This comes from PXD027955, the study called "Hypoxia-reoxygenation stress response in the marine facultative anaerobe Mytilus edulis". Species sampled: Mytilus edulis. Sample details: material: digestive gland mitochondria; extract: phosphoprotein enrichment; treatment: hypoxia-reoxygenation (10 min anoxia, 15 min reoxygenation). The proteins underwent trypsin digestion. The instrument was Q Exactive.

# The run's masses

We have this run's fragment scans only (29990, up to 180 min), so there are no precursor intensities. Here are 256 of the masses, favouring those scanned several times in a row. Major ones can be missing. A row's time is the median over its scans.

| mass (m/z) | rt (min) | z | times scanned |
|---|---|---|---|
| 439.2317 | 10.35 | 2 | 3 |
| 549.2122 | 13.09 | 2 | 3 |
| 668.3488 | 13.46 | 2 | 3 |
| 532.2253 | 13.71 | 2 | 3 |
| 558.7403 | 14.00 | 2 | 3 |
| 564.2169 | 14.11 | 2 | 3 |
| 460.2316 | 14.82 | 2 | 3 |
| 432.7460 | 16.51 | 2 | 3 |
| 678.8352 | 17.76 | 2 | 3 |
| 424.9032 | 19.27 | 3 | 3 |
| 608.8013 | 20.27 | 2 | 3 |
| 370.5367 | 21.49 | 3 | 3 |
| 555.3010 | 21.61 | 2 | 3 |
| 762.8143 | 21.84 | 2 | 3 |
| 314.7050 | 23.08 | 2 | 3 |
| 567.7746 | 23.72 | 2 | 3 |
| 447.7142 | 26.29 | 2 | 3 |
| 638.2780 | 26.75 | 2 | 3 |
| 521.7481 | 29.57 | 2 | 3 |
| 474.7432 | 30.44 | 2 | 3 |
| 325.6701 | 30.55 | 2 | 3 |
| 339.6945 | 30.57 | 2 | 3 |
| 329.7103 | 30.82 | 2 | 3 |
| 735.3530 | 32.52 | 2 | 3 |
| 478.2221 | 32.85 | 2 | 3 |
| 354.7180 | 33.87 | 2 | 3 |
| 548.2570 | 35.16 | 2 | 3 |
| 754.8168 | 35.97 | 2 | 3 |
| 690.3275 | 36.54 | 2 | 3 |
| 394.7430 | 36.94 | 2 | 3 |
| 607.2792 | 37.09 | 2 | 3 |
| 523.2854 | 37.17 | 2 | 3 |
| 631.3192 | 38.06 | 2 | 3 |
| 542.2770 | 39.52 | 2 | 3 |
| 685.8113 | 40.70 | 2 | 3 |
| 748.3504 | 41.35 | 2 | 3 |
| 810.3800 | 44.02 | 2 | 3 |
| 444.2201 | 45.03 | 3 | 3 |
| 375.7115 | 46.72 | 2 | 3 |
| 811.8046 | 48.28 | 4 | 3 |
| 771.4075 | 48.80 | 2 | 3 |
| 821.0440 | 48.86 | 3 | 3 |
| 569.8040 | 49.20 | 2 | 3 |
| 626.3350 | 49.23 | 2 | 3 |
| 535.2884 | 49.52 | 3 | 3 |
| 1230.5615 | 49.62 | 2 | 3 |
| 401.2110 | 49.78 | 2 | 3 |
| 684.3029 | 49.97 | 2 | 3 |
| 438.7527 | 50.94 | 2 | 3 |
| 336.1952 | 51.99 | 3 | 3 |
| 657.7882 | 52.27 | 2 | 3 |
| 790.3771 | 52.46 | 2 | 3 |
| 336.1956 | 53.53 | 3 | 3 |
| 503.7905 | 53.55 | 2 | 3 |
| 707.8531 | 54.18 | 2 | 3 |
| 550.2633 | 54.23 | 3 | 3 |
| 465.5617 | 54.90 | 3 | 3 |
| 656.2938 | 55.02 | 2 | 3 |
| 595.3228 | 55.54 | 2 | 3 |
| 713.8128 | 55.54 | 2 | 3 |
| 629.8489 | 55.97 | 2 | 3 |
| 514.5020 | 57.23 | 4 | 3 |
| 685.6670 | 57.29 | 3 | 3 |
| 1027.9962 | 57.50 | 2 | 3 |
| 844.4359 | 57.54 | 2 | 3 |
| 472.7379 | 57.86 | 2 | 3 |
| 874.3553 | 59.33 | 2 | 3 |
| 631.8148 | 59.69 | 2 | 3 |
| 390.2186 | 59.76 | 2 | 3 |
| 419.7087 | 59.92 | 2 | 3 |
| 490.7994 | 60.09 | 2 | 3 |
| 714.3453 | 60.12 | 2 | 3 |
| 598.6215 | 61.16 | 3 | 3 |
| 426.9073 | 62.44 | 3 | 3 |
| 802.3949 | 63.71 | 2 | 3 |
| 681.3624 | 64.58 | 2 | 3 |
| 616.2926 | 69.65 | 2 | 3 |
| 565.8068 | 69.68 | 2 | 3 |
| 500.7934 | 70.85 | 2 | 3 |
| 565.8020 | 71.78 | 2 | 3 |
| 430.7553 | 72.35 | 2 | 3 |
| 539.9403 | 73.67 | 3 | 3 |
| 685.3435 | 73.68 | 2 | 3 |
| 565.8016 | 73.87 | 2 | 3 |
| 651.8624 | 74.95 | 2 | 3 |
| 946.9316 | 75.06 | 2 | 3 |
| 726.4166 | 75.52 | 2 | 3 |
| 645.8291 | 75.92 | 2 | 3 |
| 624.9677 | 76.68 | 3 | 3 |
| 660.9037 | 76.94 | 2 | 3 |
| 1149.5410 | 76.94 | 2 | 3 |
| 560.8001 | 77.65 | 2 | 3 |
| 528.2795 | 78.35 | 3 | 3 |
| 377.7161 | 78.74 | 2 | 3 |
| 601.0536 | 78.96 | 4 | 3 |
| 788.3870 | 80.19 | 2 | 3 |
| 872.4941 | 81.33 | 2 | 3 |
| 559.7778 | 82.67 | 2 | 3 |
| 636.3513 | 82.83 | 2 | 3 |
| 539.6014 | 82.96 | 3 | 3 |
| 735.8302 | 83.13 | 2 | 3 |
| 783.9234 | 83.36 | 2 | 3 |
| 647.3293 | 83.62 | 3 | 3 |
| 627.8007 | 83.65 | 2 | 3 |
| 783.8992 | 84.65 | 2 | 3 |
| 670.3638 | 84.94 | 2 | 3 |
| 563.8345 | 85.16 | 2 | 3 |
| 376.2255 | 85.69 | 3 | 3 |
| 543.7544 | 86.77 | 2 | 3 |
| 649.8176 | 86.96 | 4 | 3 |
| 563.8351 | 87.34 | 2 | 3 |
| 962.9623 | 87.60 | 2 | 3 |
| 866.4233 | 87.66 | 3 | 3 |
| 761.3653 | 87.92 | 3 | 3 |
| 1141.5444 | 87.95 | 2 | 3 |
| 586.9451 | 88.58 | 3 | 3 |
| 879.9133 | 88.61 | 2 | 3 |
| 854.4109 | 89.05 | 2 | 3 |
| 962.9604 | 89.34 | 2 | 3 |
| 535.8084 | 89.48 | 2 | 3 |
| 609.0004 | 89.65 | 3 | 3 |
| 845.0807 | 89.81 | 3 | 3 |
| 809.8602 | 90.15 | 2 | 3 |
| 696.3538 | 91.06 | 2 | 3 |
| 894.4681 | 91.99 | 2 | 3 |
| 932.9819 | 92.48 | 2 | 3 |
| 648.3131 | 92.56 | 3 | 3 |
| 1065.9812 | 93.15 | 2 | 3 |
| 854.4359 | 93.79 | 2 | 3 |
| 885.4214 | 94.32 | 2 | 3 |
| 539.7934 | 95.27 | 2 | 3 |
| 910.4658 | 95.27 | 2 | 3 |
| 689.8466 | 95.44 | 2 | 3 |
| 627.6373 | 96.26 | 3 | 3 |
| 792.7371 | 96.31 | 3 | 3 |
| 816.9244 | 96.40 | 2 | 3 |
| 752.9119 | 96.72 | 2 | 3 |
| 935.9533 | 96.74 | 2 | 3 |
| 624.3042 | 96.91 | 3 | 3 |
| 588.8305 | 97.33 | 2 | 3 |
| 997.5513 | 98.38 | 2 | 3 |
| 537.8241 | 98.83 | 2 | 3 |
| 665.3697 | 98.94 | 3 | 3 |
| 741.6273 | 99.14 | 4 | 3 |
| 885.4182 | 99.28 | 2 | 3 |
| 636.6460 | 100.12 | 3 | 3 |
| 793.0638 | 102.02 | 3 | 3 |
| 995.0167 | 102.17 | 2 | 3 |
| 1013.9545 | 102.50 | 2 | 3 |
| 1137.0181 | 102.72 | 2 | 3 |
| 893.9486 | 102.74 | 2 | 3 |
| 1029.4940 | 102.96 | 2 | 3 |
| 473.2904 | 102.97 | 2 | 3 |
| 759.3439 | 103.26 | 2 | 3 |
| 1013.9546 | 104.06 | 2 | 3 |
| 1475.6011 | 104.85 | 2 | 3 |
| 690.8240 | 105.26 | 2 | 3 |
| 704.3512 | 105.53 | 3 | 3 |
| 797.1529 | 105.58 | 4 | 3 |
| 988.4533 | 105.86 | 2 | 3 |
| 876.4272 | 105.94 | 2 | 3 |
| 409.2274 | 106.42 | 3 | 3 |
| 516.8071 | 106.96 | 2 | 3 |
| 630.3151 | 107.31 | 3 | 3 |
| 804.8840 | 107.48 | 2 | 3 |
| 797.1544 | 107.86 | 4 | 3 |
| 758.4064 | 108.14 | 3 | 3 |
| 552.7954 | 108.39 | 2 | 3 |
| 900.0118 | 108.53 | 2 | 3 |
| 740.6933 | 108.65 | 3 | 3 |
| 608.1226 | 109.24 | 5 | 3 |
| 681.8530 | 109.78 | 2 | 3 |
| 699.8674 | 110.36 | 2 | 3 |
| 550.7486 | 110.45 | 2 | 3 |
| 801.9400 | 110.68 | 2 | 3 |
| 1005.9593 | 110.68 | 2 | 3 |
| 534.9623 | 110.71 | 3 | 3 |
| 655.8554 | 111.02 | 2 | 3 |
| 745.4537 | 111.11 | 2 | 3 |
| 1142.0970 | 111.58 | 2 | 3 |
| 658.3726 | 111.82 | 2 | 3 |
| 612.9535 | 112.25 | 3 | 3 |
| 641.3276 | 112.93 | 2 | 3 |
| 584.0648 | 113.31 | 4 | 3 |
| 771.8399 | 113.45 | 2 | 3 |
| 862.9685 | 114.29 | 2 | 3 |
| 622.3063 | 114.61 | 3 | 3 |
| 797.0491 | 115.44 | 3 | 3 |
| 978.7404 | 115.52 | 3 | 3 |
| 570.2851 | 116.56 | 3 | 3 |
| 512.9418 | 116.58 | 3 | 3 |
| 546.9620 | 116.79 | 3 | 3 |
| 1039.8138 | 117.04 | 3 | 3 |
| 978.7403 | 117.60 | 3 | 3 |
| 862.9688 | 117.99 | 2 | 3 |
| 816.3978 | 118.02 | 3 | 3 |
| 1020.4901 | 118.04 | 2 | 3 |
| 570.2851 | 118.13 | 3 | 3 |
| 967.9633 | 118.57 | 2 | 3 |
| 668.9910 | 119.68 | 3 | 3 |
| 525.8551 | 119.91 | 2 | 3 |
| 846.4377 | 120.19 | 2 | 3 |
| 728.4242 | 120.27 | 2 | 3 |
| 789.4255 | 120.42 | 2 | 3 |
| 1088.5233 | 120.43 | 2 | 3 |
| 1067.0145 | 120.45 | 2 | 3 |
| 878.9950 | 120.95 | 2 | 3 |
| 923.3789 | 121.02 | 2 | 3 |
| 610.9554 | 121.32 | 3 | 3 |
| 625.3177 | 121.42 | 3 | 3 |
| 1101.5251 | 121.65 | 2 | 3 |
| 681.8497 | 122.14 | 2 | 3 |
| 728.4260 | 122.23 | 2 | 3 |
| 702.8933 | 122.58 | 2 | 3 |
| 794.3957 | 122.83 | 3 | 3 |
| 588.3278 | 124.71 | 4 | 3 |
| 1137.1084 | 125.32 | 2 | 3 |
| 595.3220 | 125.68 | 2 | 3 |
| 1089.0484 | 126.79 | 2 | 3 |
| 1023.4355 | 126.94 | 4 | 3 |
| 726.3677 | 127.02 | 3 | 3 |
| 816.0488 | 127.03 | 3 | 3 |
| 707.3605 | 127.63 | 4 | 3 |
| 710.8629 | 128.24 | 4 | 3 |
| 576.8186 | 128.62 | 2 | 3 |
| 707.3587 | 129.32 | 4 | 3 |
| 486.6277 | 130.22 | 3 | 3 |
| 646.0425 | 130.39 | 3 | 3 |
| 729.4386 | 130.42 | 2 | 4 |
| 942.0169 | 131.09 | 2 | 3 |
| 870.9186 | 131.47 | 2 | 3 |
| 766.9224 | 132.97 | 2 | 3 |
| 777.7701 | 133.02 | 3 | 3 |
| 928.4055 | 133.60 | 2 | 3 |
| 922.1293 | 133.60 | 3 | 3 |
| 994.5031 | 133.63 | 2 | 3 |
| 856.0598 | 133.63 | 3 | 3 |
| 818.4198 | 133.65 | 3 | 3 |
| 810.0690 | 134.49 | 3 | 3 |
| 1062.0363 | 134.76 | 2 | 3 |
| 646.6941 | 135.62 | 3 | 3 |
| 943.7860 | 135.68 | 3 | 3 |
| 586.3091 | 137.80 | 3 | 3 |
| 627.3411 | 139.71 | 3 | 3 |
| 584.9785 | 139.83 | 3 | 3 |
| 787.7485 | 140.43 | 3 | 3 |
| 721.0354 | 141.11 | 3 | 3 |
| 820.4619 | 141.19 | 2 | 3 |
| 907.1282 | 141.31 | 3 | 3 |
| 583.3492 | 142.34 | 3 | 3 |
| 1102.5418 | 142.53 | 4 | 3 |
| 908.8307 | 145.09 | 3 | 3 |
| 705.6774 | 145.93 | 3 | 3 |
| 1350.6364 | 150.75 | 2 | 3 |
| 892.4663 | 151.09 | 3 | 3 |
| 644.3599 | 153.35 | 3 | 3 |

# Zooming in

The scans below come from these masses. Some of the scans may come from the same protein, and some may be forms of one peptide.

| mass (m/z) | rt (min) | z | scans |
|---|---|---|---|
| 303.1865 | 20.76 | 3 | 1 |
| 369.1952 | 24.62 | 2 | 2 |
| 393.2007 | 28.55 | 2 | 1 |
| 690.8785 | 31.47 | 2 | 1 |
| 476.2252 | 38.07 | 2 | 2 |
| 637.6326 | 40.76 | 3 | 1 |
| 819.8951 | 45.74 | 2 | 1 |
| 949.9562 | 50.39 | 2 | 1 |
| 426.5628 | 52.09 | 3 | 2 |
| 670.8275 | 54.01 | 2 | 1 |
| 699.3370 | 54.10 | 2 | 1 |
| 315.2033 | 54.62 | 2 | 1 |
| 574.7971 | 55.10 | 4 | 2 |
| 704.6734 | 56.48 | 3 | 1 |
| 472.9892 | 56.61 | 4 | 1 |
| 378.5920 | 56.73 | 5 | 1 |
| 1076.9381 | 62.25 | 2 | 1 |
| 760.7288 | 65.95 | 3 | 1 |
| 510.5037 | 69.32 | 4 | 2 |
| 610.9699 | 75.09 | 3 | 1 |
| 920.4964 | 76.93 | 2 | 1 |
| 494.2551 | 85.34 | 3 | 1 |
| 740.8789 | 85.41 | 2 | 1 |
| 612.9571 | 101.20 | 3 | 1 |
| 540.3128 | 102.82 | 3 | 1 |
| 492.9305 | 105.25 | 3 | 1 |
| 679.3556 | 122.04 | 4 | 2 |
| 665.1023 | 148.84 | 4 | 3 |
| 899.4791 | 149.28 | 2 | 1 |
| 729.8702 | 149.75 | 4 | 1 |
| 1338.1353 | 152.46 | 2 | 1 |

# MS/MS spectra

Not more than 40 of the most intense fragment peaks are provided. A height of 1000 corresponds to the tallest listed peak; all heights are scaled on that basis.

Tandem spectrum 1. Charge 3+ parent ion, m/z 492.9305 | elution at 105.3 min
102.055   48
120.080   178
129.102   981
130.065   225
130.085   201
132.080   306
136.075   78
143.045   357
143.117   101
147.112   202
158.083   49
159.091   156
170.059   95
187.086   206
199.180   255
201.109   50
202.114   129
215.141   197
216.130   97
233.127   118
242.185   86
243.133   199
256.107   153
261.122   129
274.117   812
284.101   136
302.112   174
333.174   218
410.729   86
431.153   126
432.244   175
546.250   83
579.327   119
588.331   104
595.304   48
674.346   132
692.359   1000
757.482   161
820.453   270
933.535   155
Ion assignments: 692.359 y6, 129.102 y1-H2O, 274.117 a2, 820.453 y7, 333.174 y3, 147.112 y1, 130.085 y1-NH3, 243.133 internal-EL, 432.244 y4, 302.112 b2, 159.091 imm. W, 933.535 y8, 284.101 b2-H2O, 674.346 y6-H2O, 261.122 internal-PY, 431.153 b3, 579.327 y10-H2O²⁺, 233.127 internal-PY-CO, 588.331 y10²⁺, 410.729 y7²⁺, 242.185 internal-IK, 546.250 internal-PYVGE, 136.075 imm. Y, 158.083 y3-H2O²⁺, 102.055 imm. E, 595.304 y5
Sequence: DWELIKPYVGEK
Reliability: confident, 99%
Protein: TMOD (MEDL_14474, A0A8S3QS36)

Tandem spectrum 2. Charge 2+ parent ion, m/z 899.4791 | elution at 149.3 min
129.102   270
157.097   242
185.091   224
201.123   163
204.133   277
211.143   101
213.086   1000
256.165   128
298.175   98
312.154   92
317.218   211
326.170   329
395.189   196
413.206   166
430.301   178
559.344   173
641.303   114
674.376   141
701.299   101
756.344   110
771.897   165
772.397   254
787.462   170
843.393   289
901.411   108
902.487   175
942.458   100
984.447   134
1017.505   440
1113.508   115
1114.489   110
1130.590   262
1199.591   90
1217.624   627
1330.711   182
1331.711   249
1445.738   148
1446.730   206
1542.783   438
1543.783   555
Ion assignments: 213.086 internal-PD, 1217.624 y11, 1543.783 y14 M+1, 1017.505 y9, 1542.783 y14, 326.170 internal-PDI, 204.133 y2, 129.102 a2, 1130.590 y10, 772.397 y14²⁺ M+1, 1331.711 y12 M+1, 157.097 b2, 185.091 internal-PD-CO, 317.218 y3, 1446.730 y13 M+1, 1330.711 y12, 430.301 y4, 902.487 y8, 559.344 y5, 787.462 y7, 413.206 internal-PDIS, 771.897 y14²⁺, 201.123 internal-IS, 1445.738 y13, 674.376 y6, 256.165 b3, 312.154 internal-VPD
Sequence: GVVPDISLDDLDELLGK
Reliability: confident, 99%
Protein: TMOD (MEDL_14474, A0A8S3QS36)

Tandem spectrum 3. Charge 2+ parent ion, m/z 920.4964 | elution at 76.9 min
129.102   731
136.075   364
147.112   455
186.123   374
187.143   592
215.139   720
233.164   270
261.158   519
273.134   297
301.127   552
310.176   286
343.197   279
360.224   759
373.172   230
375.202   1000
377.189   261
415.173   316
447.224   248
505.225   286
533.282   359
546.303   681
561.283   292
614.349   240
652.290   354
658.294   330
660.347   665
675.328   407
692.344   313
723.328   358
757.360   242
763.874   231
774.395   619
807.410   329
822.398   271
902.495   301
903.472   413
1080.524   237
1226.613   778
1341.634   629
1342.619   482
Ion assignments: 1226.613 y10, 129.102 y1-H2O, 215.139 b2, 1341.634 y11, 187.143 a2, 147.112 y1, 723.328 y6, 652.290 y5, 505.225 y4, 822.398 y7, 447.224 internal-EVAF, 614.349 b6, 763.874 y13²⁺, 373.172 y3-NH3
Sequence: TLVGKN[Deamidated]FKEVAFDQDK
Reliability: probable, 90%
Protein: Protein disulfide-isomerase (MEDL_49254, A0A8S3TYR7)

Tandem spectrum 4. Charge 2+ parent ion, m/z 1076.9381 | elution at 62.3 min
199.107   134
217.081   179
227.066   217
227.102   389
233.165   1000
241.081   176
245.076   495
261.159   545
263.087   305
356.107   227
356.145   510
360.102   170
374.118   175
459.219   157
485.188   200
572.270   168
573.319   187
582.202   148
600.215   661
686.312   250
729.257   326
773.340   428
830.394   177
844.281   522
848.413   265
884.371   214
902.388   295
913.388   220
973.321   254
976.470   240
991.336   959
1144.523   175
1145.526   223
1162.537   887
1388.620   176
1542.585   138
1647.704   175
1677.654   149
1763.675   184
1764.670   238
Ion assignments: 233.165 a2, 991.336 y8, 1162.537 b12, 600.215 internal-PEEED, 261.159 b2, 356.145 internal-EPE, 245.076 y2-H2O, 227.102 internal-EP, 729.257 internal-PEEEDE, 263.087 y2, 848.413 b8, 973.321 y8-H2O, 686.312 b14-NH3²⁺, 976.470 b10, 1764.670 y17 M+1, 1145.526 b12-H2O M+1, 485.188 internal-EPEE, 1763.675 y17, 217.081 internal-ES, 830.394 b8-H2O, 1388.620 b14, 1144.523 b12-H2O, 374.118 y3-H2O, 360.102 internal-DED, 459.219 b4-H2O, 199.107 internal-EP-CO
Sequence: FLESGGKEGAGEPEEEDEDE
Reliability: probable, 90%
Protein: Protein disulfide-isomerase (MEDL_49254, A0A8S3TYR7)

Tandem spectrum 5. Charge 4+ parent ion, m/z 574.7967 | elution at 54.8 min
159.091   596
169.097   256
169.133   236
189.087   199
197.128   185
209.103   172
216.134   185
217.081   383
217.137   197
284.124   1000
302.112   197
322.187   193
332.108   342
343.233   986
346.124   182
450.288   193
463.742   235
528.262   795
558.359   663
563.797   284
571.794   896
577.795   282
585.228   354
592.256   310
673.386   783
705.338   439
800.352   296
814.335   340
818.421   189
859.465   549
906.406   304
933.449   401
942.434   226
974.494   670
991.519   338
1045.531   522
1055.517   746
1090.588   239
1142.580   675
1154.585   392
Ion assignments: 284.124 internal-PAD, 343.233 y3, 571.794 y10²⁺, 528.262 b9²⁺, 673.386 y6, 1055.517 b9, 1142.580 y10, 974.494 y8, 558.359 y5, 159.091 imm. W, 859.465 y7, 1045.531 y9, 1154.585 b10, 217.081 internal-SE, 585.228 internal-PADWD, 991.519 b9-CH4SO, 577.795 b10²⁺, 169.097 internal-PA, 1090.588 b10-CH4SO, 169.133 internal-VP-CO, 463.742 b8²⁺, 189.087 internal-SE-CO, 302.112 internal-DW, 322.187 internal-AHL, 216.134 internal-SK, 197.128 internal-VP, 346.124 internal-SEE, 209.103 internal-AH
Sequence: LKAHLM[Oxidation]SEEVPADWDSKPVK
Reliability: confident, 99%
Protein: Protein disulfide-isomerase (MEDL_49254, A0A8S3TYR7)

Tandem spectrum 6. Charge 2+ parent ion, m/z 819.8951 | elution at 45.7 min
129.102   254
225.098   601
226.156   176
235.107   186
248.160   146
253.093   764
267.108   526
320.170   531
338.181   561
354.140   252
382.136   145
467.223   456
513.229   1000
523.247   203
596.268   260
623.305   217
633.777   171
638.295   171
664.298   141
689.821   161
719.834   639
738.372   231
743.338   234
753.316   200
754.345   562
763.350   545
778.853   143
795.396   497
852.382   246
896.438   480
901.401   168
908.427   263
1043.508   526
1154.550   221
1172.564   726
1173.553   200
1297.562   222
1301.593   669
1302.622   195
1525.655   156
Ion assignments: 513.229 y4, 253.093 internal-HD, 1172.564 y10, 1301.593 y11, 719.834 y12²⁺, 225.098 internal-SH, 754.345 b13²⁺, 338.181 b3, 763.350 y13²⁺, 320.170 b3-H2O, 267.108 internal-HE, 1043.508 y9, 795.396 y7, 896.438 y8, 467.223 b4, 596.268 b5, 354.140 internal-SHE, 743.338 b6, 738.372 y6, 1154.550 y10-H2O, 623.305 y5-H2O, 226.156 internal-PK, 901.401 b8, 689.821 b12²⁺, 382.136 internal-HDE
Sequence: ISHEEFTGPKHDEL
Reliability: confident, 99%
Protein: peptidylprolyl isomerase (MEDL_39664, A0A8S3T477)

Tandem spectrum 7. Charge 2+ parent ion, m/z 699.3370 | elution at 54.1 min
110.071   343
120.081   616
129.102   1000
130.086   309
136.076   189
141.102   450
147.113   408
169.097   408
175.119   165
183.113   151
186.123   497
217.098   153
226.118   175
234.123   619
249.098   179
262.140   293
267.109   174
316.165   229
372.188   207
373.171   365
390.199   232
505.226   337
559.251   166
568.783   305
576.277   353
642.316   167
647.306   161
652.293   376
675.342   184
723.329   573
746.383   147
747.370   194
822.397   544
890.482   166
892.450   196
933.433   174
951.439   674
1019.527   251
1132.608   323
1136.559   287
Compared with scan 3, the neutral mass is about 442.32 Da lighter. Shared peaks include scan 3's y1, y4, y5, y6 and y7.
Ion assignments: 129.102 y1-H2O, 951.439 y8, 234.123 a2, 120.081 imm. F, 723.329 y6, 822.397 y7, 147.113 y1, 652.293 y5, 373.171 y3-NH3, 576.277 b4, 505.226 y4, 130.086 y1-NH3, 262.140 y2, 390.199 y3, 372.188 y3-H2O, 675.342 b5, 933.433 y8-H2O, 642.316 y10²⁺, 559.251 b4-NH3, 746.383 b6
Sequence: NFK[Carbamidomethyl]EVAFDQDK
Reliability: likely, 75%
Protein: Protein disulfide-isomerase (MEDL_49254, A0A8S3TYR7), if the peptide is right

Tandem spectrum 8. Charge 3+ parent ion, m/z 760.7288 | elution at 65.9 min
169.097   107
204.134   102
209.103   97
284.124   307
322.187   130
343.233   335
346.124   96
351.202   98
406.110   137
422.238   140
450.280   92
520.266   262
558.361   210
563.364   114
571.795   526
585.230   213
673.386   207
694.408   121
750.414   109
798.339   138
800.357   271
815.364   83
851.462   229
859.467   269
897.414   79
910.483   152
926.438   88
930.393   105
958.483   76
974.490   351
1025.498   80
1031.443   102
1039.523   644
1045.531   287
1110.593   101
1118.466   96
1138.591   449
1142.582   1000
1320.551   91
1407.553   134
Compared with scan 5, the neutral mass is about 15.99 Da lighter. The peaks in common include scan 5's y3, y5, y6, y7, y8, y9, y10 and y10²⁺. Moved by the same mass, divided by the ion's charge: that scan's b9 to 1039.523, b9²⁺ to 520.266, b10 to 1138.591.
Ion assignments: 1142.582 y10, 1039.523 b9, 571.795 y10²⁺, 1138.591 b10, 974.490 y8, 343.233 y3, 284.124 internal-PAD, 1045.531 y9, 859.467 y7, 520.266 b9²⁺, 585.230 internal-PADWD, 558.361 y5, 673.386 y6, 910.483 b8, 322.187 internal-AHL, 694.408 b6, 563.364 b5, 169.097 internal-PA, 1110.593 a10, 209.103 internal-AH, 346.124 internal-SEE, 450.280 b4
Sequence: LKAHLMSEEVPADWDSKPVK
Reliability: confident, 99%
Protein: Protein disulfide-isomerase (MEDL_49254, A0A8S3TYR7)

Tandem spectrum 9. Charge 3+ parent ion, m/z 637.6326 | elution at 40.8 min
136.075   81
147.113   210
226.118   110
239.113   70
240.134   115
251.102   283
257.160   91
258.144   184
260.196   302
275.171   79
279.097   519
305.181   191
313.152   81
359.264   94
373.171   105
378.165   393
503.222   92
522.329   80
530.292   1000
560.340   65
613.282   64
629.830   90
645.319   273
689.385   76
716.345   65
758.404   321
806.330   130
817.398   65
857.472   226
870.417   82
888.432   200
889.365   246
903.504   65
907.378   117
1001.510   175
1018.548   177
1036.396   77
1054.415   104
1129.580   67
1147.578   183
Ion assignments: 530.292 y5, 758.404 y7, 645.319 y6, 889.365 b8-H2O, 857.472 y8, 147.113 y1, 305.181 y3, 806.330 b7, 907.378 b8, 226.118 internal-PQ, 1054.415 b9, 503.222 b4, 313.152 internal-PQS, 136.075 imm. Y, 1036.396 b9-H2O, 239.113 internal-TH
Sequence: YTHTSTDTM[Oxidation]VIDPQSAK
Reliability: confident, 99%
Protein: Copper transport protein (MEDL_20591, A0A8S3RHI6)

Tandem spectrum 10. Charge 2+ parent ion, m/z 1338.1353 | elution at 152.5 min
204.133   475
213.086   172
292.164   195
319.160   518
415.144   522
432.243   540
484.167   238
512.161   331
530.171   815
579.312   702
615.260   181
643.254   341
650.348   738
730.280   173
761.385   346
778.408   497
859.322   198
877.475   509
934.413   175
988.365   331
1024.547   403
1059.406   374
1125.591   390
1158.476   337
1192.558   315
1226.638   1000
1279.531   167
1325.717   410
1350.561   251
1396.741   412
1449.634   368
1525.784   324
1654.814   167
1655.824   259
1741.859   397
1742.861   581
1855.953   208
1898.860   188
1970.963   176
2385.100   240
Ion assignments: 1226.638 y11, 530.171 internal-PDSDD, 650.348 y6, 579.312 y5, 1742.861 y16 M+1, 432.243 y4, 415.144 internal-PDSD, 319.160 y3, 877.475 y8, 778.408 y7, 204.133 y2, 1396.741 y13, 1325.717 y12, 1024.547 y9, 1741.859 y16, 1125.591 y10, 1449.634 b13, 761.385 y7-NH3, 643.254 internal-PDSDDL, 1525.784 y14, 1192.558 y22²⁺, 1655.824 y15 M+1, 1350.561 b12, 292.164 b2, 934.413 b8, 213.086 internal-PD, 1654.814 y15, 1279.531 b11
Sequence: YKPDSDDLSEEAVTTFVQAFLDGK
Reliability: confident, 99%
Protein: Protein disulfide-isomerase (MEDL_49254, A0A8S3TYR7)

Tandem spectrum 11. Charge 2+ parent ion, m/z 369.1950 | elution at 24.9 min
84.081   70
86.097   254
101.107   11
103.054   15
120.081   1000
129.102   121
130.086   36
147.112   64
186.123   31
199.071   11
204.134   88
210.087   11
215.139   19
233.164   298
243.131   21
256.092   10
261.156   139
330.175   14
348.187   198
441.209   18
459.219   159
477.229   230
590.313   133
Ion assignments: 120.081 imm. F, 233.164 a2, 86.097 imm. L/I, 477.229 b4, 348.187 y4, 459.219 b4-H2O, 261.156 b2, 590.313 y6, 129.102 y1-H2O, 204.134 y2, 84.081 imm. K-NH3, 147.112 y1, 130.086 y1-NH3, 186.123 y2-H2O, 243.131 internal-LE, 215.139 internal-LE-CO, 330.175 y4-H2O, 101.107 imm. K
Sequence: FLESGGK
Reliability: confident, 99%
Protein: Protein disulfide-isomerase (MEDL_49254, A0A8S3TYR7)

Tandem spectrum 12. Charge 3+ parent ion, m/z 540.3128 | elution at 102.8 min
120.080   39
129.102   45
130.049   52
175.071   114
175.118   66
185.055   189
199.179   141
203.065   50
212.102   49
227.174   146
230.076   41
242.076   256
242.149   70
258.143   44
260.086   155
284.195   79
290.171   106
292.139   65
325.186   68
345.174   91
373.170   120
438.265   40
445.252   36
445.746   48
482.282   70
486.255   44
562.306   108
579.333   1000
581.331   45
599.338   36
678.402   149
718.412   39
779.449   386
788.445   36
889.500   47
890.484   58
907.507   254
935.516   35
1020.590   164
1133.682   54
Ion assignments: 579.333 y5, 779.449 y7, 242.076 b3-H2O, 907.507 y8, 185.055 b2-H2O, 1020.590 y9, 260.086 b3, 678.402 y6, 227.174 internal-LI, 199.179 internal-LI-CO, 373.170 b4, 175.071 a2, 562.306 y5-NH3, 290.171 y5²⁺, 345.174 a4, 284.195 internal-GLI, 242.149 internal-LQ, 482.282 y4, 175.118 y1, 292.139 internal-PGH, 890.484 y8-NH3, 1133.682 y10, 203.065 b2, 445.746 y8-NH3²⁺, 889.500 y8-H2O, 581.331 b6-H2O, 486.255 b5, 258.143 internal-SGL, 599.338 b6, 445.252 y8-H2O²⁺
Sequence: DSGLILLQTVPGHIR
Reliability: confident, 99%
Protein: SLC30A1 (MEDL_69362, A0A8S3VLJ6)

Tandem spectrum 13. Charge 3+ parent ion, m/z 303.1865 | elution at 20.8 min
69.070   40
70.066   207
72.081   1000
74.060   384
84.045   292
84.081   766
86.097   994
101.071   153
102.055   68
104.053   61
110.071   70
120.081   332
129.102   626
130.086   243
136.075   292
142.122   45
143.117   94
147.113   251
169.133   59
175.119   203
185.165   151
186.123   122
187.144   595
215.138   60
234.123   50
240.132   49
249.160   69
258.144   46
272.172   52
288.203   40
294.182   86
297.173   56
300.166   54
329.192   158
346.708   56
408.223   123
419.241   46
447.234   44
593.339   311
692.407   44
Ion assignments: 72.081 imm. V, 86.097 imm. L/I, 84.081 imm. K-NH3, 129.102 y1-H2O, 187.144 a2, 74.060 y1²⁺, 120.081 imm. F, 593.339 y5, 147.113 y1, 130.086 y1-NH3, 408.223 y3, 186.123 internal-GK, 294.182 y2, 215.138 b2, 346.708 y6²⁺, 297.173 y5²⁺, 300.166 internal-GKN, 692.407 y6, 447.234 internal-GKNF
Sequence: TLVGKNFK with an M+1 precursor
Reliability: confident, 98%
Protein: Protein disulfide-isomerase (MEDL_49254, A0A8S3TYR7)

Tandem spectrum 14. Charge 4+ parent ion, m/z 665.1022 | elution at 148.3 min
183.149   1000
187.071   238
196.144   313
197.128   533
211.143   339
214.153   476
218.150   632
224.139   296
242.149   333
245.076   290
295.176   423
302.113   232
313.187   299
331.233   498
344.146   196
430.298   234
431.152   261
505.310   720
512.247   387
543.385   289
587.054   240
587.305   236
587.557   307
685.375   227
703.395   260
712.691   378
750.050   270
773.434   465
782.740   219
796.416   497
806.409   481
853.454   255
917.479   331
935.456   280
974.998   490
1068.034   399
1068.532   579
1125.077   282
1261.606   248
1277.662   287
Ion assignments: 183.149 internal-PI-CO, 505.310 b5-H2O, 218.150 y2, 1068.532 y18²⁺ M+1, 331.233 y3, 796.416 y14²⁺, 974.998 y17²⁺, 806.409 b7-H2O, 214.153 a2, 773.434 y7, 295.176 b3-H2O, 1068.034 y18²⁺, 512.247 internal-PIWD, 211.143 internal-PI, 242.149 b2, 917.479 y16²⁺, 587.557 y20⁴⁺ M+2, 313.187 b3, 224.139 b2-H2O, 245.076 internal-DE, 543.385 y5, 1277.662 y11, 935.456 b8-H2O, 750.050 y19³⁺, 431.152 internal-WDE, 703.395 y12²⁺, 587.054 y20⁴⁺, 187.071 internal-GE, 587.305 y20⁴⁺ M+1, 430.298 y4, 302.113 internal-WD, 344.146 internal-DDI
Sequence: QLAPIWDELGEKFNDKDDIVIAK
Reliability: confident, 99%
Protein: Protein disulfide-isomerase (MEDL_49254, A0A8S3TYR7)

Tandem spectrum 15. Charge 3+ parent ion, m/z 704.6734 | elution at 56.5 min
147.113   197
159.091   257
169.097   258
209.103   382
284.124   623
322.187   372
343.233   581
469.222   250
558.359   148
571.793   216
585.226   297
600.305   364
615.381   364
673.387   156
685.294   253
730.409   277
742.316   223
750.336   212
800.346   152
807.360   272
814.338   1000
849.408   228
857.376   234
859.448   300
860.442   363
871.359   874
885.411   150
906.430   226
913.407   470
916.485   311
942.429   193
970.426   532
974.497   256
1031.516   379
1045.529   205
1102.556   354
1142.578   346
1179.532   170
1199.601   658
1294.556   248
Ion assignments: 814.338 b7, 1199.601 y10, 284.124 internal-PAD, 343.233 y3, 913.407 b8, 209.103 b2, 1031.516 y8, 322.187 b3, 600.305 y10²⁺, 615.381 y5, 1102.556 y9, 916.485 y7, 585.226 internal-PADWD, 730.409 y6, 169.097 internal-PA, 159.091 imm. W, 685.294 b6, 469.222 b4, 849.408 b8-CH4SO, 750.336 b7-CH4SO, 147.113 y1, 885.411 a8
Sequence: AHLM[Oxidation]SEEVPADWDSK[Carbamidomethyl]PVK
Reliability: likely, 70%
Protein: Protein disulfide-isomerase (MEDL_49254, A0A8S3TYR7), if the peptide is right

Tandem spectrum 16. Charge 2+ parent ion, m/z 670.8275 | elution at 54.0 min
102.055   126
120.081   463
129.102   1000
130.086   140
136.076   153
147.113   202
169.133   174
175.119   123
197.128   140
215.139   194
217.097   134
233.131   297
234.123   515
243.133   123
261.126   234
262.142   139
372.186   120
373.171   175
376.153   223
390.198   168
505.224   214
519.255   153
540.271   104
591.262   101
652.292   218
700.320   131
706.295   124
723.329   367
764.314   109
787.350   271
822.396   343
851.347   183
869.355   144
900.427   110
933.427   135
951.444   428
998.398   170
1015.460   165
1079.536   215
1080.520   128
Compared with scan 3, the neutral mass is about 499.34 Da lighter. Shared peaks include that scan's y1, y4, y5, y6 and y7.
Ion assignments: 129.102 y1-H2O, 234.123 a2, 120.081 imm. F, 723.329 y6, 822.396 y7, 652.292 y5, 505.224 y4, 147.113 y1, 373.171 y3-NH3, 390.198 y3, 519.255 b4, 130.086 y1-NH3, 262.142 y2, 933.427 y8-H2O, 102.055 imm. E, 706.295 y6-NH3, 372.186 y3-H2O
Sequence: NFKEVAFDQDK
Reliability: confident, 99%
Protein: Protein disulfide-isomerase (MEDL_49254, A0A8S3TYR7)

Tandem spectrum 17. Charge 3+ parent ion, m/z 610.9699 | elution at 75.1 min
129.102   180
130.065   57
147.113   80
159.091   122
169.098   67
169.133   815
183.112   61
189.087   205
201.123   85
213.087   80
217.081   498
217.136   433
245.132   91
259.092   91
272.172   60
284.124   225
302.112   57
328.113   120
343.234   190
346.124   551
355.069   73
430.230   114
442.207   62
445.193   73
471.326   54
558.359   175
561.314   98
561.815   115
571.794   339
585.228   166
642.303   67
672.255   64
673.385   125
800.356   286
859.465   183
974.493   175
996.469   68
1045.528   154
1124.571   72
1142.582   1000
Relative to scan 8, the neutral mass is about 449.28 Da lighter. Recurring here: that scan's y3, y5, y6, y7, y8, y9, y10 and y10²⁺. Moved by the same mass: that scan's b6 to 245.132 (b2 here).
Ion assignments: 1142.582 y10, 346.124 internal-SEE, 217.081 internal-SE, 217.136 a2, 571.794 y10²⁺, 284.124 internal-PAD, 189.087 internal-SE-CO, 343.234 y3, 859.465 y7, 129.102 y1-H2O, 558.359 y5, 974.493 y8, 585.228 internal-PADWD, 1045.528 y9, 673.385 y6, 159.091 imm. W, 328.113 internal-SEE-H2O, 259.092 internal-EE, 245.132 b2, 147.113 y1, 445.193 internal-SEEV, 1124.571 y10-H2O, 169.098 internal-PA, 302.112 internal-DW, 471.326 y4
Sequence: LMSEEVPADWDSKPVK
Reliability: confident, 99%
Protein: Protein disulfide-isomerase (MEDL_49254, A0A8S3TYR7)

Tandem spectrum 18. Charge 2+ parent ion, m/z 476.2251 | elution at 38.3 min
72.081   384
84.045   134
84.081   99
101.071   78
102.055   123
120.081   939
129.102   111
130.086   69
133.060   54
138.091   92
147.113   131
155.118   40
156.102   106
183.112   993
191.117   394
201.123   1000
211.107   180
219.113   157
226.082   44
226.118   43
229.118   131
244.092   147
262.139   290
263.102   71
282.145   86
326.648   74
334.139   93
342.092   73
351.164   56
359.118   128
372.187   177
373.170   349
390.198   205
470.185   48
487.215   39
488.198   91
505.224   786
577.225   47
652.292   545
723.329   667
Relative to scan 16, the neutral mass is about 389.20 Da lighter. Shared peaks include scan 16's y1, y2, y3, y4, y5 and y6.
Ion assignments: 201.123 a2, 120.081 imm. F, 505.224 y4, 723.329 y6, 652.292 y5, 191.117 internal-AF-CO, 72.081 imm. V, 373.170 y3-NH3, 262.139 y2, 390.198 y3, 211.107 b2-H2O, 372.187 y3-H2O, 219.113 internal-AF, 244.092 internal-DQ, 84.045 imm. E-H2O, 147.113 y1, 229.118 b2, 359.118 internal-DQD, 102.055 a1, 129.102 y1-H2O, 84.081 imm. K-NH3, 334.139 internal-AFD, 488.198 y4-NH3, 282.145 b3-H2O, 101.071 imm. Q, 326.648 y5²⁺, 263.102 internal-FD, 130.086 y1-NH3, 487.215 y4-H2O
Sequence: EVAFDQDK
Reliability: confident, 99%
Protein: Protein disulfide-isomerase (MEDL_49254, A0A8S3TYR7)

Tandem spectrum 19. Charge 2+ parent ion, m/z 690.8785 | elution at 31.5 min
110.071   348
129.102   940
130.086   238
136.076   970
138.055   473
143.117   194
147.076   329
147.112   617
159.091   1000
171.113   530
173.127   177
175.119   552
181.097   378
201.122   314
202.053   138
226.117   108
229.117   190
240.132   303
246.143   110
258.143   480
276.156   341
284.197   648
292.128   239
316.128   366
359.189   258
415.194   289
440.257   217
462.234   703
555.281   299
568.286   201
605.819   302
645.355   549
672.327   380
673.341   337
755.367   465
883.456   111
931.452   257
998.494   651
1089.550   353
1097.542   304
Ion assignments: 129.102 y1-H2O, 462.234 b9-H2O²⁺, 998.494 y9, 284.197 b3, 147.112 y1, 171.113 b2, 755.367 y7, 110.071 imm. H, 1097.542 y10, 605.819 y11²⁺, 555.281 y5, 130.086 y1-NH3, 440.257 y4, 568.286 b11²⁺, 143.117 a2, 883.456 y8
Sequence: VALVDKAEN[Deamidated]GHVK
Reliability: confident, 98%
Protein: SLC30A1 (MEDL_69362, A0A8S3VLJ6)

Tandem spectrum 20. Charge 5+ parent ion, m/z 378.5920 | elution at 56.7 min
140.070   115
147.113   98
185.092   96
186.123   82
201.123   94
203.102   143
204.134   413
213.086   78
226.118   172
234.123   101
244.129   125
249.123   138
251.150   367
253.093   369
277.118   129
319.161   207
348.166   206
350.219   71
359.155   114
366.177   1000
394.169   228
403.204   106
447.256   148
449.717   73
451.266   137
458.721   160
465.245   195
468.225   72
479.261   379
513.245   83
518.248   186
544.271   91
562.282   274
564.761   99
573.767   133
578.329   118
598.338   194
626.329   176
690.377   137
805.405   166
Ion assignments: 366.177 internal-LHD, 204.134 y2, 479.261 internal-LHDL, 562.282 y5, 319.161 y3, 465.245 b4, 518.248 y9²⁺, 805.405 y7, 458.721 y8-H2O²⁺, 447.256 y4, 690.377 y6, 573.767 y10-H2O²⁺, 578.329 b5, 359.155 internal-DKD, 403.204 y7²⁺, 147.113 y1, 544.271 y5-H2O, 513.245 internal-HDLF, 186.123 y2-H2O, 350.219 b3
Sequence: VLHDLFETEDKDKDGK
Reliability: confident, 99%
Protein: peptidylprolyl isomerase (MEDL_39664, A0A8S3T477)

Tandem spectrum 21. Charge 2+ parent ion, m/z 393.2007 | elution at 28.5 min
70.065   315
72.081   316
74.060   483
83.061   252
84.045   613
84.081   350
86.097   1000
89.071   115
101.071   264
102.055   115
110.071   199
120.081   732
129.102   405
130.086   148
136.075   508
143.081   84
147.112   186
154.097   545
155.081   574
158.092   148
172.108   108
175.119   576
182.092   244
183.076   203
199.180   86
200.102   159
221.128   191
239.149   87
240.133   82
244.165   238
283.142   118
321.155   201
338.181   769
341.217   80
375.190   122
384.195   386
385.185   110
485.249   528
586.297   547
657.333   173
Ion assignments: no assignments
Sequence: not identified

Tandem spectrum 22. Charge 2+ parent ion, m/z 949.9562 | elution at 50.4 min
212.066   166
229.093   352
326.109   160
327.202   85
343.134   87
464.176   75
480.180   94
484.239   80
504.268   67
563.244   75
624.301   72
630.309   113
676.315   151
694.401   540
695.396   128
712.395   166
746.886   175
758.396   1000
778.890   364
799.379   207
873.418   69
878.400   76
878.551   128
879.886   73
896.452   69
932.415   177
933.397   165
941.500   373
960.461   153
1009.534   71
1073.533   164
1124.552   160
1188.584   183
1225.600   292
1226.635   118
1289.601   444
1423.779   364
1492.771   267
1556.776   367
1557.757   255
Ion assignments: 758.396 y6, 694.401 y6-CH4SO, 1289.601 y11, 1556.776 y14, 778.890 y14²⁺, 229.093 b2, 1492.771 y14-CH4SO, 1188.584 y10, 746.886 y14-CH4SO²⁺, 212.066 b2-NH3, 1073.533 y9, 326.109 b3-NH3, 960.461 y8, 480.180 b5-NH3, 343.134 b3, 327.202 y3-CH4SO, 484.239 internal-PGITD, 1009.534 y9-CH4SO, 873.418 y7, 896.452 y8-CH4SO
Sequence: NNNPGITDLSDPNRPM[Oxidation]K
Reliability: confident, 99%
Protein: Mitochondria-eating protein (MEDL_28628, A0A8S3S2N4)

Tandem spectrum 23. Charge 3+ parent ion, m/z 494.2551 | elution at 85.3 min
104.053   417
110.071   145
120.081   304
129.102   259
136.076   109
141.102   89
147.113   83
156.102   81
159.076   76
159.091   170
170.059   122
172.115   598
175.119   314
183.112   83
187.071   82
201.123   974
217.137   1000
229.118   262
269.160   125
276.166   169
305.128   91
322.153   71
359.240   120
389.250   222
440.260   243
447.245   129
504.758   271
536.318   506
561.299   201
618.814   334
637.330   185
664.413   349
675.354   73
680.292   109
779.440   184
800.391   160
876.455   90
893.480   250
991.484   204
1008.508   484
Ion assignments: 217.137 a2, 201.123 internal-ID-CO, 536.318 y4, 1008.508 y8, 104.053 imm. M, 664.413 y5, 618.814 y10²⁺, 175.119 y1, 120.081 imm. F, 504.758 y8²⁺, 229.118 internal-ID, 893.480 y7, 389.250 y3, 991.484 y8-NH3, 561.299 y9²⁺, 779.440 y6, 276.166 y2, 447.245 y7²⁺, 876.455 y7-NH3, 675.354 y11²⁺
Sequence: MIDIDNDKFLTR
Reliability: confident, 99%
Protein: peptidylprolyl isomerase (MEDL_39664, A0A8S3T477)

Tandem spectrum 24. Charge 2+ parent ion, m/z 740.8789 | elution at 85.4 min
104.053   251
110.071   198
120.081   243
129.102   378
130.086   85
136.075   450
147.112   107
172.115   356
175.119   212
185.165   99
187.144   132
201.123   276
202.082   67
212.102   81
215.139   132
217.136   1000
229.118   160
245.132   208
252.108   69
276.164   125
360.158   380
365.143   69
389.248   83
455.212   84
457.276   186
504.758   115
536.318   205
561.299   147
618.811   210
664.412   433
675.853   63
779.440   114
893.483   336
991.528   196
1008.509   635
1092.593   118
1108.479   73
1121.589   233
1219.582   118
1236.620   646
Same neutral mass as scan 23, in a different charge state and at about the same time. The peaks in common include scan 23's y4, y5, y6, y7, y8, y8²⁺, y9²⁺ and y10²⁺.
Ion assignments: 217.136 a2, 1236.620 y10, 1008.509 y8, 664.412 y5, 360.158 b3, 893.483 y7, 201.123 internal-ID-CO, 104.053 imm. M, 120.081 imm. F, 1121.589 y9, 175.119 y1, 618.811 y10²⁺, 245.132 b2, 536.318 y4, 229.118 internal-ID, 561.299 y9²⁺, 187.144 internal-LT-CO, 215.139 internal-LT, 276.164 y2, 1219.582 y10-NH3, 504.758 y8²⁺, 779.440 y6, 389.248 y3
Sequence: MIDIDNDKFLTR
Reliability: confident, 99%
Protein: peptidylprolyl isomerase (MEDL_39664, A0A8S3T477)

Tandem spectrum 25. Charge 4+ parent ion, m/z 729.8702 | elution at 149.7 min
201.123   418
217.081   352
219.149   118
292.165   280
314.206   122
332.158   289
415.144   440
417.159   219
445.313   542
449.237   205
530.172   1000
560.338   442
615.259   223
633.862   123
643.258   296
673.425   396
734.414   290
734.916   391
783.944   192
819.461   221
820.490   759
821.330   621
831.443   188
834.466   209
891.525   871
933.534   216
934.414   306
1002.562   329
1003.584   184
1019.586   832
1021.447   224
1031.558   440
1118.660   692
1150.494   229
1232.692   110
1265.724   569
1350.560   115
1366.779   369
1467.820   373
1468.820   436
Relative to scan 10, this peptide measures about 241.20 Da heavier. Shared peaks include scan 10's b2, b8 and b12. Shifted by that mass: that scan's y4 to 673.425 (y6 here), y5 to 820.490 (y7 here), y6 to 891.525 (y8 here), y7 to 1019.586 (y9 here), y8 to 1118.660 (y10 here).
Ion assignments: 530.172 internal-PDSDD, 891.525 y8, 1019.586 y9, 820.490 y7, 1118.660 y10, 821.330 b7, 1265.724 y11, 445.313 y4, 560.338 y5, 415.144 internal-PDSD, 1468.820 y13 M+1, 201.123 internal-LS, 673.425 y6, 734.916 y13²⁺ M+1, 1467.820 y13, 1366.779 y12, 217.081 internal-SE, 1002.562 y9-NH3, 934.414 b8, 643.258 internal-PDSDDL, 734.414 y13²⁺, 292.165 b2, 1150.494 b10, 1021.447 b9, 819.461 y15²⁺, 417.159 internal-SEEA, 449.237 internal-VTTF, 783.944 y14²⁺, 1350.560 b12
Sequence: YKPDSDDLSEEAVTTFVQAFLDGKLK
Reliability: confident, 99%
Protein: Protein disulfide-isomerase (MEDL_49254, A0A8S3TYR7)

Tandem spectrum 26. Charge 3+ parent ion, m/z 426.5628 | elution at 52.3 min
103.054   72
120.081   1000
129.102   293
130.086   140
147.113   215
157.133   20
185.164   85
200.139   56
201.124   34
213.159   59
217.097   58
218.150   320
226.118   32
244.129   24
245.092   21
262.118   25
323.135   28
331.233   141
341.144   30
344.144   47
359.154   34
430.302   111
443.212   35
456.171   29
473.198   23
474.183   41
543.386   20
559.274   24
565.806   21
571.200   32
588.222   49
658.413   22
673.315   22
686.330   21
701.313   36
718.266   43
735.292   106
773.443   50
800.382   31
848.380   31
Against scan 14, this peptide measures about 1379.71 Da lighter. Shared peaks include that scan's y2, y3, y4, y5 and y7.
Ion assignments: 120.081 imm. F, 218.150 y2, 129.102 y1-H2O, 147.113 y1, 331.233 y3, 130.086 y1-NH3, 430.302 y4, 735.292 b6, 185.164 internal-IV-CO, 213.159 internal-IV, 200.139 y2-H2O, 773.443 y7, 344.144 internal-DDI, 718.266 b6-NH3, 474.183 internal-DKDD, 443.212 internal-DDIV, 359.154 internal-DKD, 201.124 y2-NH3, 848.380 b7, 262.118 b2, 244.129 internal-DK, 473.198 internal-NDKD, 658.413 y6, 245.092 b2-NH3, 565.806 y10²⁺, 543.386 y5
Sequence: FNDKDDIVIAK
Reliability: confident, 99%
Protein: Protein disulfide-isomerase (MEDL_49254, A0A8S3TYR7)

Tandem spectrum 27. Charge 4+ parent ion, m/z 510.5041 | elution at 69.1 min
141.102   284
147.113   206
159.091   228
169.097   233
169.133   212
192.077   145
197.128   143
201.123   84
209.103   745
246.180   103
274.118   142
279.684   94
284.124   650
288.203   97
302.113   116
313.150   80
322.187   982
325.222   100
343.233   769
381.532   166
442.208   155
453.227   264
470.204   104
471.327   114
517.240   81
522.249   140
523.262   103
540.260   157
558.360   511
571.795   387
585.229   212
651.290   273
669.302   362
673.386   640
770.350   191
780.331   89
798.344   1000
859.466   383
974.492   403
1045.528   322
Relative to scan 17, the neutral mass is about 208.10 Da heavier. The peaks in common include scan 17's y3, y4, y5, y6, y7, y8, y9 and y10²⁺. Moved by the same mass: scan 17's b2 to 453.227 (b4 here).
Ion assignments: 798.344 b7, 322.187 b3, 343.233 y3, 209.103 b2, 284.124 internal-PAD, 673.386 y6, 558.360 y5, 974.492 y8, 571.795 y10²⁺, 859.466 y7, 669.302 b6, 1045.528 y9, 141.102 internal-PA-CO, 651.290 b6-H2O, 453.227 b4, 169.097 internal-PA, 159.091 imm. W, 585.229 internal-PADWD, 169.133 internal-VP-CO, 147.113 y1, 770.350 a7, 381.532 y10³⁺, 540.260 b5, 197.128 internal-VP, 274.118 internal-DW-CO, 522.249 b5-H2O, 302.113 internal-DW, 471.327 y4, 470.204 internal-PADW, 246.180 y2, 325.222 y3-H2O, 279.684 y5²⁺, 780.331 b7-H2O, 517.240 internal-WDSK
Sequence: AHLMSEEVPADWDSKPVK
Reliability: confident, 99%
Protein: Protein disulfide-isomerase (MEDL_49254, A0A8S3TYR7)

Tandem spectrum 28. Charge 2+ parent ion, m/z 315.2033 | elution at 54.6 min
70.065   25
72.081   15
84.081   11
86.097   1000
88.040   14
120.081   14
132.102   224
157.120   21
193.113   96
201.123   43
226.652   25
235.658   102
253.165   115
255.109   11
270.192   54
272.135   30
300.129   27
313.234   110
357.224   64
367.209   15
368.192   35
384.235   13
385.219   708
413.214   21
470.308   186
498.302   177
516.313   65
Ion assignments: no assignments
Sequence: no confident match

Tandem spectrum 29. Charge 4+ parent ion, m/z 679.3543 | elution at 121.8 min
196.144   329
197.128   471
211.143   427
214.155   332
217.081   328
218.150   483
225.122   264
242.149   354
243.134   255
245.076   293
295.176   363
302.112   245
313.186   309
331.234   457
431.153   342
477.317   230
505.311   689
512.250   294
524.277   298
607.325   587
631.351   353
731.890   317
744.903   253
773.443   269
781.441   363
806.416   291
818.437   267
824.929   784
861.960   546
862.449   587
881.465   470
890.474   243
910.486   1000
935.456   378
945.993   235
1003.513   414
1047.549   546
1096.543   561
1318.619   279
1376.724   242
Ion assignments: 824.929 y14²⁺, 505.311 b5-H2O, 1096.543 y18²⁺, 218.150 y2, 881.465 y15²⁺, 331.234 y3, 211.143 internal-PI, 1003.513 y17²⁺, 935.456 b8-H2O, 295.176 b3-H2O, 242.149 b2, 431.153 internal-WDE, 214.155 a2, 217.081 internal-DE-CO, 731.890 y12²⁺, 313.186 b3, 512.250 internal-PIWD, 245.076 internal-DE, 806.416 b7-H2O, 773.443 y7, 225.122 b2-NH3, 243.134 internal-EL, 302.112 internal-WD, 945.993 y16²⁺
Sequence: QLAPIWDELGEKFNDK[Carbamidomethyl]DDIVIAK
Reliability: possible, 40%
Runners-up: QLAPIWDELGEK[Carbamidomethyl]FNDKDDIVIAK [unlikely, 35%]
Too few site-determining ions to place the modification firmly.
Protein: Protein disulfide-isomerase (MEDL_49254, A0A8S3TYR7), if the peptide is right

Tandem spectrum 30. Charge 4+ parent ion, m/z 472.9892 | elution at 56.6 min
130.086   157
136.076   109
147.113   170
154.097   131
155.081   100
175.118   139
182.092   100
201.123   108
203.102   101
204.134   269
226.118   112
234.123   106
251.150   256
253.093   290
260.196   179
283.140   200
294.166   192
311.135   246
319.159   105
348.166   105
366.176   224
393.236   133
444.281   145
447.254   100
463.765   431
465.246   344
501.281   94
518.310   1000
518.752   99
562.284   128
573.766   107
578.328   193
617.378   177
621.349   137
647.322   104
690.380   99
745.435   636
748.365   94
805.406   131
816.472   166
Same neutral mass as scan 20, at another charge and at about the same time. The peaks in common include that scan's b5, y1, y2, y3, y4, y5, y6 and y7.
Ion assignments: 465.246 b4, 204.134 y2, 366.176 internal-LHD, 578.328 b5, 147.113 y1, 130.086 y1-NH3, 805.406 y7, 562.284 y5, 573.766 y10-H2O²⁺, 319.159 y3, 447.254 y4, 690.380 y6
Sequence: VLHDLFETEDKDKDGK
Reliability: confident, 99%
Protein: peptidylprolyl isomerase (MEDL_39664, A0A8S3T477)
Probable co-eluting peptide: QAGAVPFVR, 2+, precursor 472.77. Ions: 175.118 y1, 518.310 y4, 617.378 y5, 745.435 y7, 816.472 y8

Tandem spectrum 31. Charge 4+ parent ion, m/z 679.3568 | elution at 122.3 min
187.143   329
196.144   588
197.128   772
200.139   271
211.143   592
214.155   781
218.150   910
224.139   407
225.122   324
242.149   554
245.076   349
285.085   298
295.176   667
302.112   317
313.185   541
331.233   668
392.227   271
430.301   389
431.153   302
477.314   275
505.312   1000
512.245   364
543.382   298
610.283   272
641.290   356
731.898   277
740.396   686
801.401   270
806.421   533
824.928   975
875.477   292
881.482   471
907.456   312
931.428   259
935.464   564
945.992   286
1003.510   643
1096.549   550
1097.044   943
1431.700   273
Ion assignments: 505.312 b5-H2O, 824.928 y14²⁺, 1097.044 y18²⁺ M+1, 218.150 y2, 214.155 a2, 331.233 y3, 295.176 b3-H2O, 1003.510 y17²⁺, 211.143 internal-PI, 935.464 b8-H2O, 242.149 b2, 1096.549 y18²⁺, 313.185 b3, 806.421 b7-H2O, 224.139 b2-H2O, 430.301 y4, 512.245 internal-PIWD, 641.290 internal-PIWDE, 245.076 internal-DE, 225.122 b2-NH3, 302.112 internal-WD, 431.153 internal-WDE, 543.382 y5, 945.992 y16²⁺, 731.898 y12²⁺, 392.227 b4-H2O, 200.139 y2-H2O
Sequence: QLAPIWDELGEKFNDK[Carbamidomethyl]DDIVIAK
Reliability: possible, 40%
Runners-up: QLAPIWDELGEK[Carbamidomethyl]FNDKDDIVIAK [unlikely, 35%]
Too few site-determining ions to place the modification firmly.
Protein: Protein disulfide-isomerase (MEDL_49254, A0A8S3TYR7), if the peptide is right

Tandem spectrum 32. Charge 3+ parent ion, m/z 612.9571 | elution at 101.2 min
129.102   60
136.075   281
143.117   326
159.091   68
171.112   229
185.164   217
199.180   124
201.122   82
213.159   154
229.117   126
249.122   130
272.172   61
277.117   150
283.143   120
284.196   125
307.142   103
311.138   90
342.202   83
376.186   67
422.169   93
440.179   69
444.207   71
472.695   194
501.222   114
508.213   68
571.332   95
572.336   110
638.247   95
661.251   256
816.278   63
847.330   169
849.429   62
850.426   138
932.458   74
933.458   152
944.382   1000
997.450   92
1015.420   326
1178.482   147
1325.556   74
Ion assignments: 944.382 y7, 1015.420 y8, 143.117 a2, 136.075 imm. Y, 661.251 y5, 171.112 b2, 185.164 internal-VL-CO, 472.695 y7²⁺, 847.330 y6, 213.159 internal-VL, 277.117 internal-EF, 1178.482 y9, 249.122 internal-EF-CO, 229.117 internal-VE, 284.196 b3, 283.143 internal-FY-CO, 501.222 y4, 307.142 y2, 638.247 internal-PWC[Carbamidomethyl]GH, 422.169 internal-EFY-H2O, 311.138 internal-FY, 342.202 internal-LVE, 201.122 internal-VE-CO, 1325.556 y10, 440.179 internal-EFY, 159.091 imm. W, 508.213 y8²⁺, 376.186 internal-VEF, 129.102 y1-H2O
Sequence: AVLVEFYAPWC[Carbamidomethyl]GHC[Carbamidomethyl]K
Reliability: confident, 99%
Protein: Protein disulfide-isomerase (MEDL_49254, A0A8S3TYR7)

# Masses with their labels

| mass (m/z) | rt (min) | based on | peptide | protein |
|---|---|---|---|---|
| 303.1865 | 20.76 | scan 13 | TLVGKNFK with an M+1 precursor | Protein disulfide-isomerase (A0A8S3TYR7) |
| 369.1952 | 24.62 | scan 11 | FLESGGK | Protein disulfide-isomerase (A0A8S3TYR7) |
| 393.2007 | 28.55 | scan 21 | unknown | - |
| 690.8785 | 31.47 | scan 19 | VALVDKAEN[Deamidated]GHVK | SLC30A1 (A0A8S3VLJ6) |
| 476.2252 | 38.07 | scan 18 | EVAFDQDK | Protein disulfide-isomerase (A0A8S3TYR7) |
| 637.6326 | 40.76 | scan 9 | YTHTSTDTM[Oxidation]VIDPQSAK | Copper transport protein (A0A8S3RHI6) |
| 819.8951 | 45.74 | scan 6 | ISHEEFTGPKHDEL | peptidylprolyl isomerase (A0A8S3T477) |
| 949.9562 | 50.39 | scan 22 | NNNPGITDLSDPNRPM[Oxidation]K | Mitochondria-eating protein (A0A8S3S2N4) |
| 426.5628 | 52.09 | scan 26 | FNDKDDIVIAK | Protein disulfide-isomerase (A0A8S3TYR7) |
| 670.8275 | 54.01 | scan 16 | NFKEVAFDQDK | Protein disulfide-isomerase (A0A8S3TYR7) |
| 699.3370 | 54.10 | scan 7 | NFK[Carbamidomethyl]EVAFDQDK (uncertain) | Protein disulfide-isomerase (A0A8S3TYR7), if the peptide is right |
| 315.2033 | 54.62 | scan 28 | unknown | - |
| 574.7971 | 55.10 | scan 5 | LKAHLM[Oxidation]SEEVPADWDSKPVK | Protein disulfide-isomerase (A0A8S3TYR7) |
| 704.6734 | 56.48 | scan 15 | AHLM[Oxidation]SEEVPADWDSK[Carbamidomethyl]PVK (uncertain) | Protein disulfide-isomerase (A0A8S3TYR7), if the peptide is right |
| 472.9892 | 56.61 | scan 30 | VLHDLFETEDKDKDGK | peptidylprolyl isomerase (A0A8S3T477) |
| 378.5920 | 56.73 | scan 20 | VLHDLFETEDKDKDGK | peptidylprolyl isomerase (A0A8S3T477) |
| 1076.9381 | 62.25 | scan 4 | FLESGGKEGAGEPEEEDEDE | Protein disulfide-isomerase (A0A8S3TYR7) |
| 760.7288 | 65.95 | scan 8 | LKAHLMSEEVPADWDSKPVK | Protein disulfide-isomerase (A0A8S3TYR7) |
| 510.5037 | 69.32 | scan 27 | AHLMSEEVPADWDSKPVK | Protein disulfide-isomerase (A0A8S3TYR7) |
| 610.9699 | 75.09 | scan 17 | LMSEEVPADWDSKPVK | Protein disulfide-isomerase (A0A8S3TYR7) |
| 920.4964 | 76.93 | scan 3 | TLVGKN[Deamidated]FKEVAFDQDK | Protein disulfide-isomerase (A0A8S3TYR7) |
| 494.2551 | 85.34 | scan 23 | MIDIDNDKFLTR | peptidylprolyl isomerase (A0A8S3T477) |
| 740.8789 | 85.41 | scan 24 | MIDIDNDKFLTR | peptidylprolyl isomerase (A0A8S3T477) |
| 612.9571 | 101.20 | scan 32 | AVLVEFYAPWC[Carbamidomethyl]GHC[Carbamidomethyl]K | Protein disulfide-isomerase (A0A8S3TYR7) |
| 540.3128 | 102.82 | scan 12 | DSGLILLQTVPGHIR | SLC30A1 (A0A8S3VLJ6) |
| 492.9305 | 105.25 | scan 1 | DWELIKPYVGEK | TMOD (A0A8S3QS36) |
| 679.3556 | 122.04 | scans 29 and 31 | QLAPIWDELGEKFNDK[Carbamidomethyl]DDIVIAK (only a guess) | Protein disulfide-isomerase (A0A8S3TYR7), if the peptide is right |
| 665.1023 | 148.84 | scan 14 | QLAPIWDELGEKFNDKDDIVIAK | Protein disulfide-isomerase (A0A8S3TYR7) |
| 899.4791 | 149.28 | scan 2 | GVVPDISLDDLDELLGK | TMOD (A0A8S3QS36) |
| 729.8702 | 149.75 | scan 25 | YKPDSDDLSEEAVTTFVQAFLDGKLK | Protein disulfide-isomerase (A0A8S3TYR7) |
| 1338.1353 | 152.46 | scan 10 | YKPDSDDLSEEAVTTFVQAFLDGK | Protein disulfide-isomerase (A0A8S3TYR7) |

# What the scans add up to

- Scans 1 and 2: 2 peptides of TMOD (MEDL_14474, A0A8S3QS36). These scans cover residues 15-31 and 87-98 of its 316 residues.
- Scans 3, 4, 5, 8, 10, 11, 13, 14, 16, 17, 18, 25, 26, 27 and 32: 14 peptides of Protein disulfide-isomerase (MEDL_49254, A0A8S3TYR7). These scans cover residues 323-420 and 464-483 of its 497 residues. Scans 7, 15, 29 and 31 may belong here too.
- Scans 6, 20, 23, 24 and 30: 3 peptides of peptidylprolyl isomerase (MEDL_39664, A0A8S3T477). These scans cover residues 100-111 and 139-168 of its 168 residues.
- Scans 12 and 19: 2 peptides of SLC30A1 (MEDL_69362, A0A8S3VLJ6). These scans cover residues 151-163 and 265-279 of its 417 residues.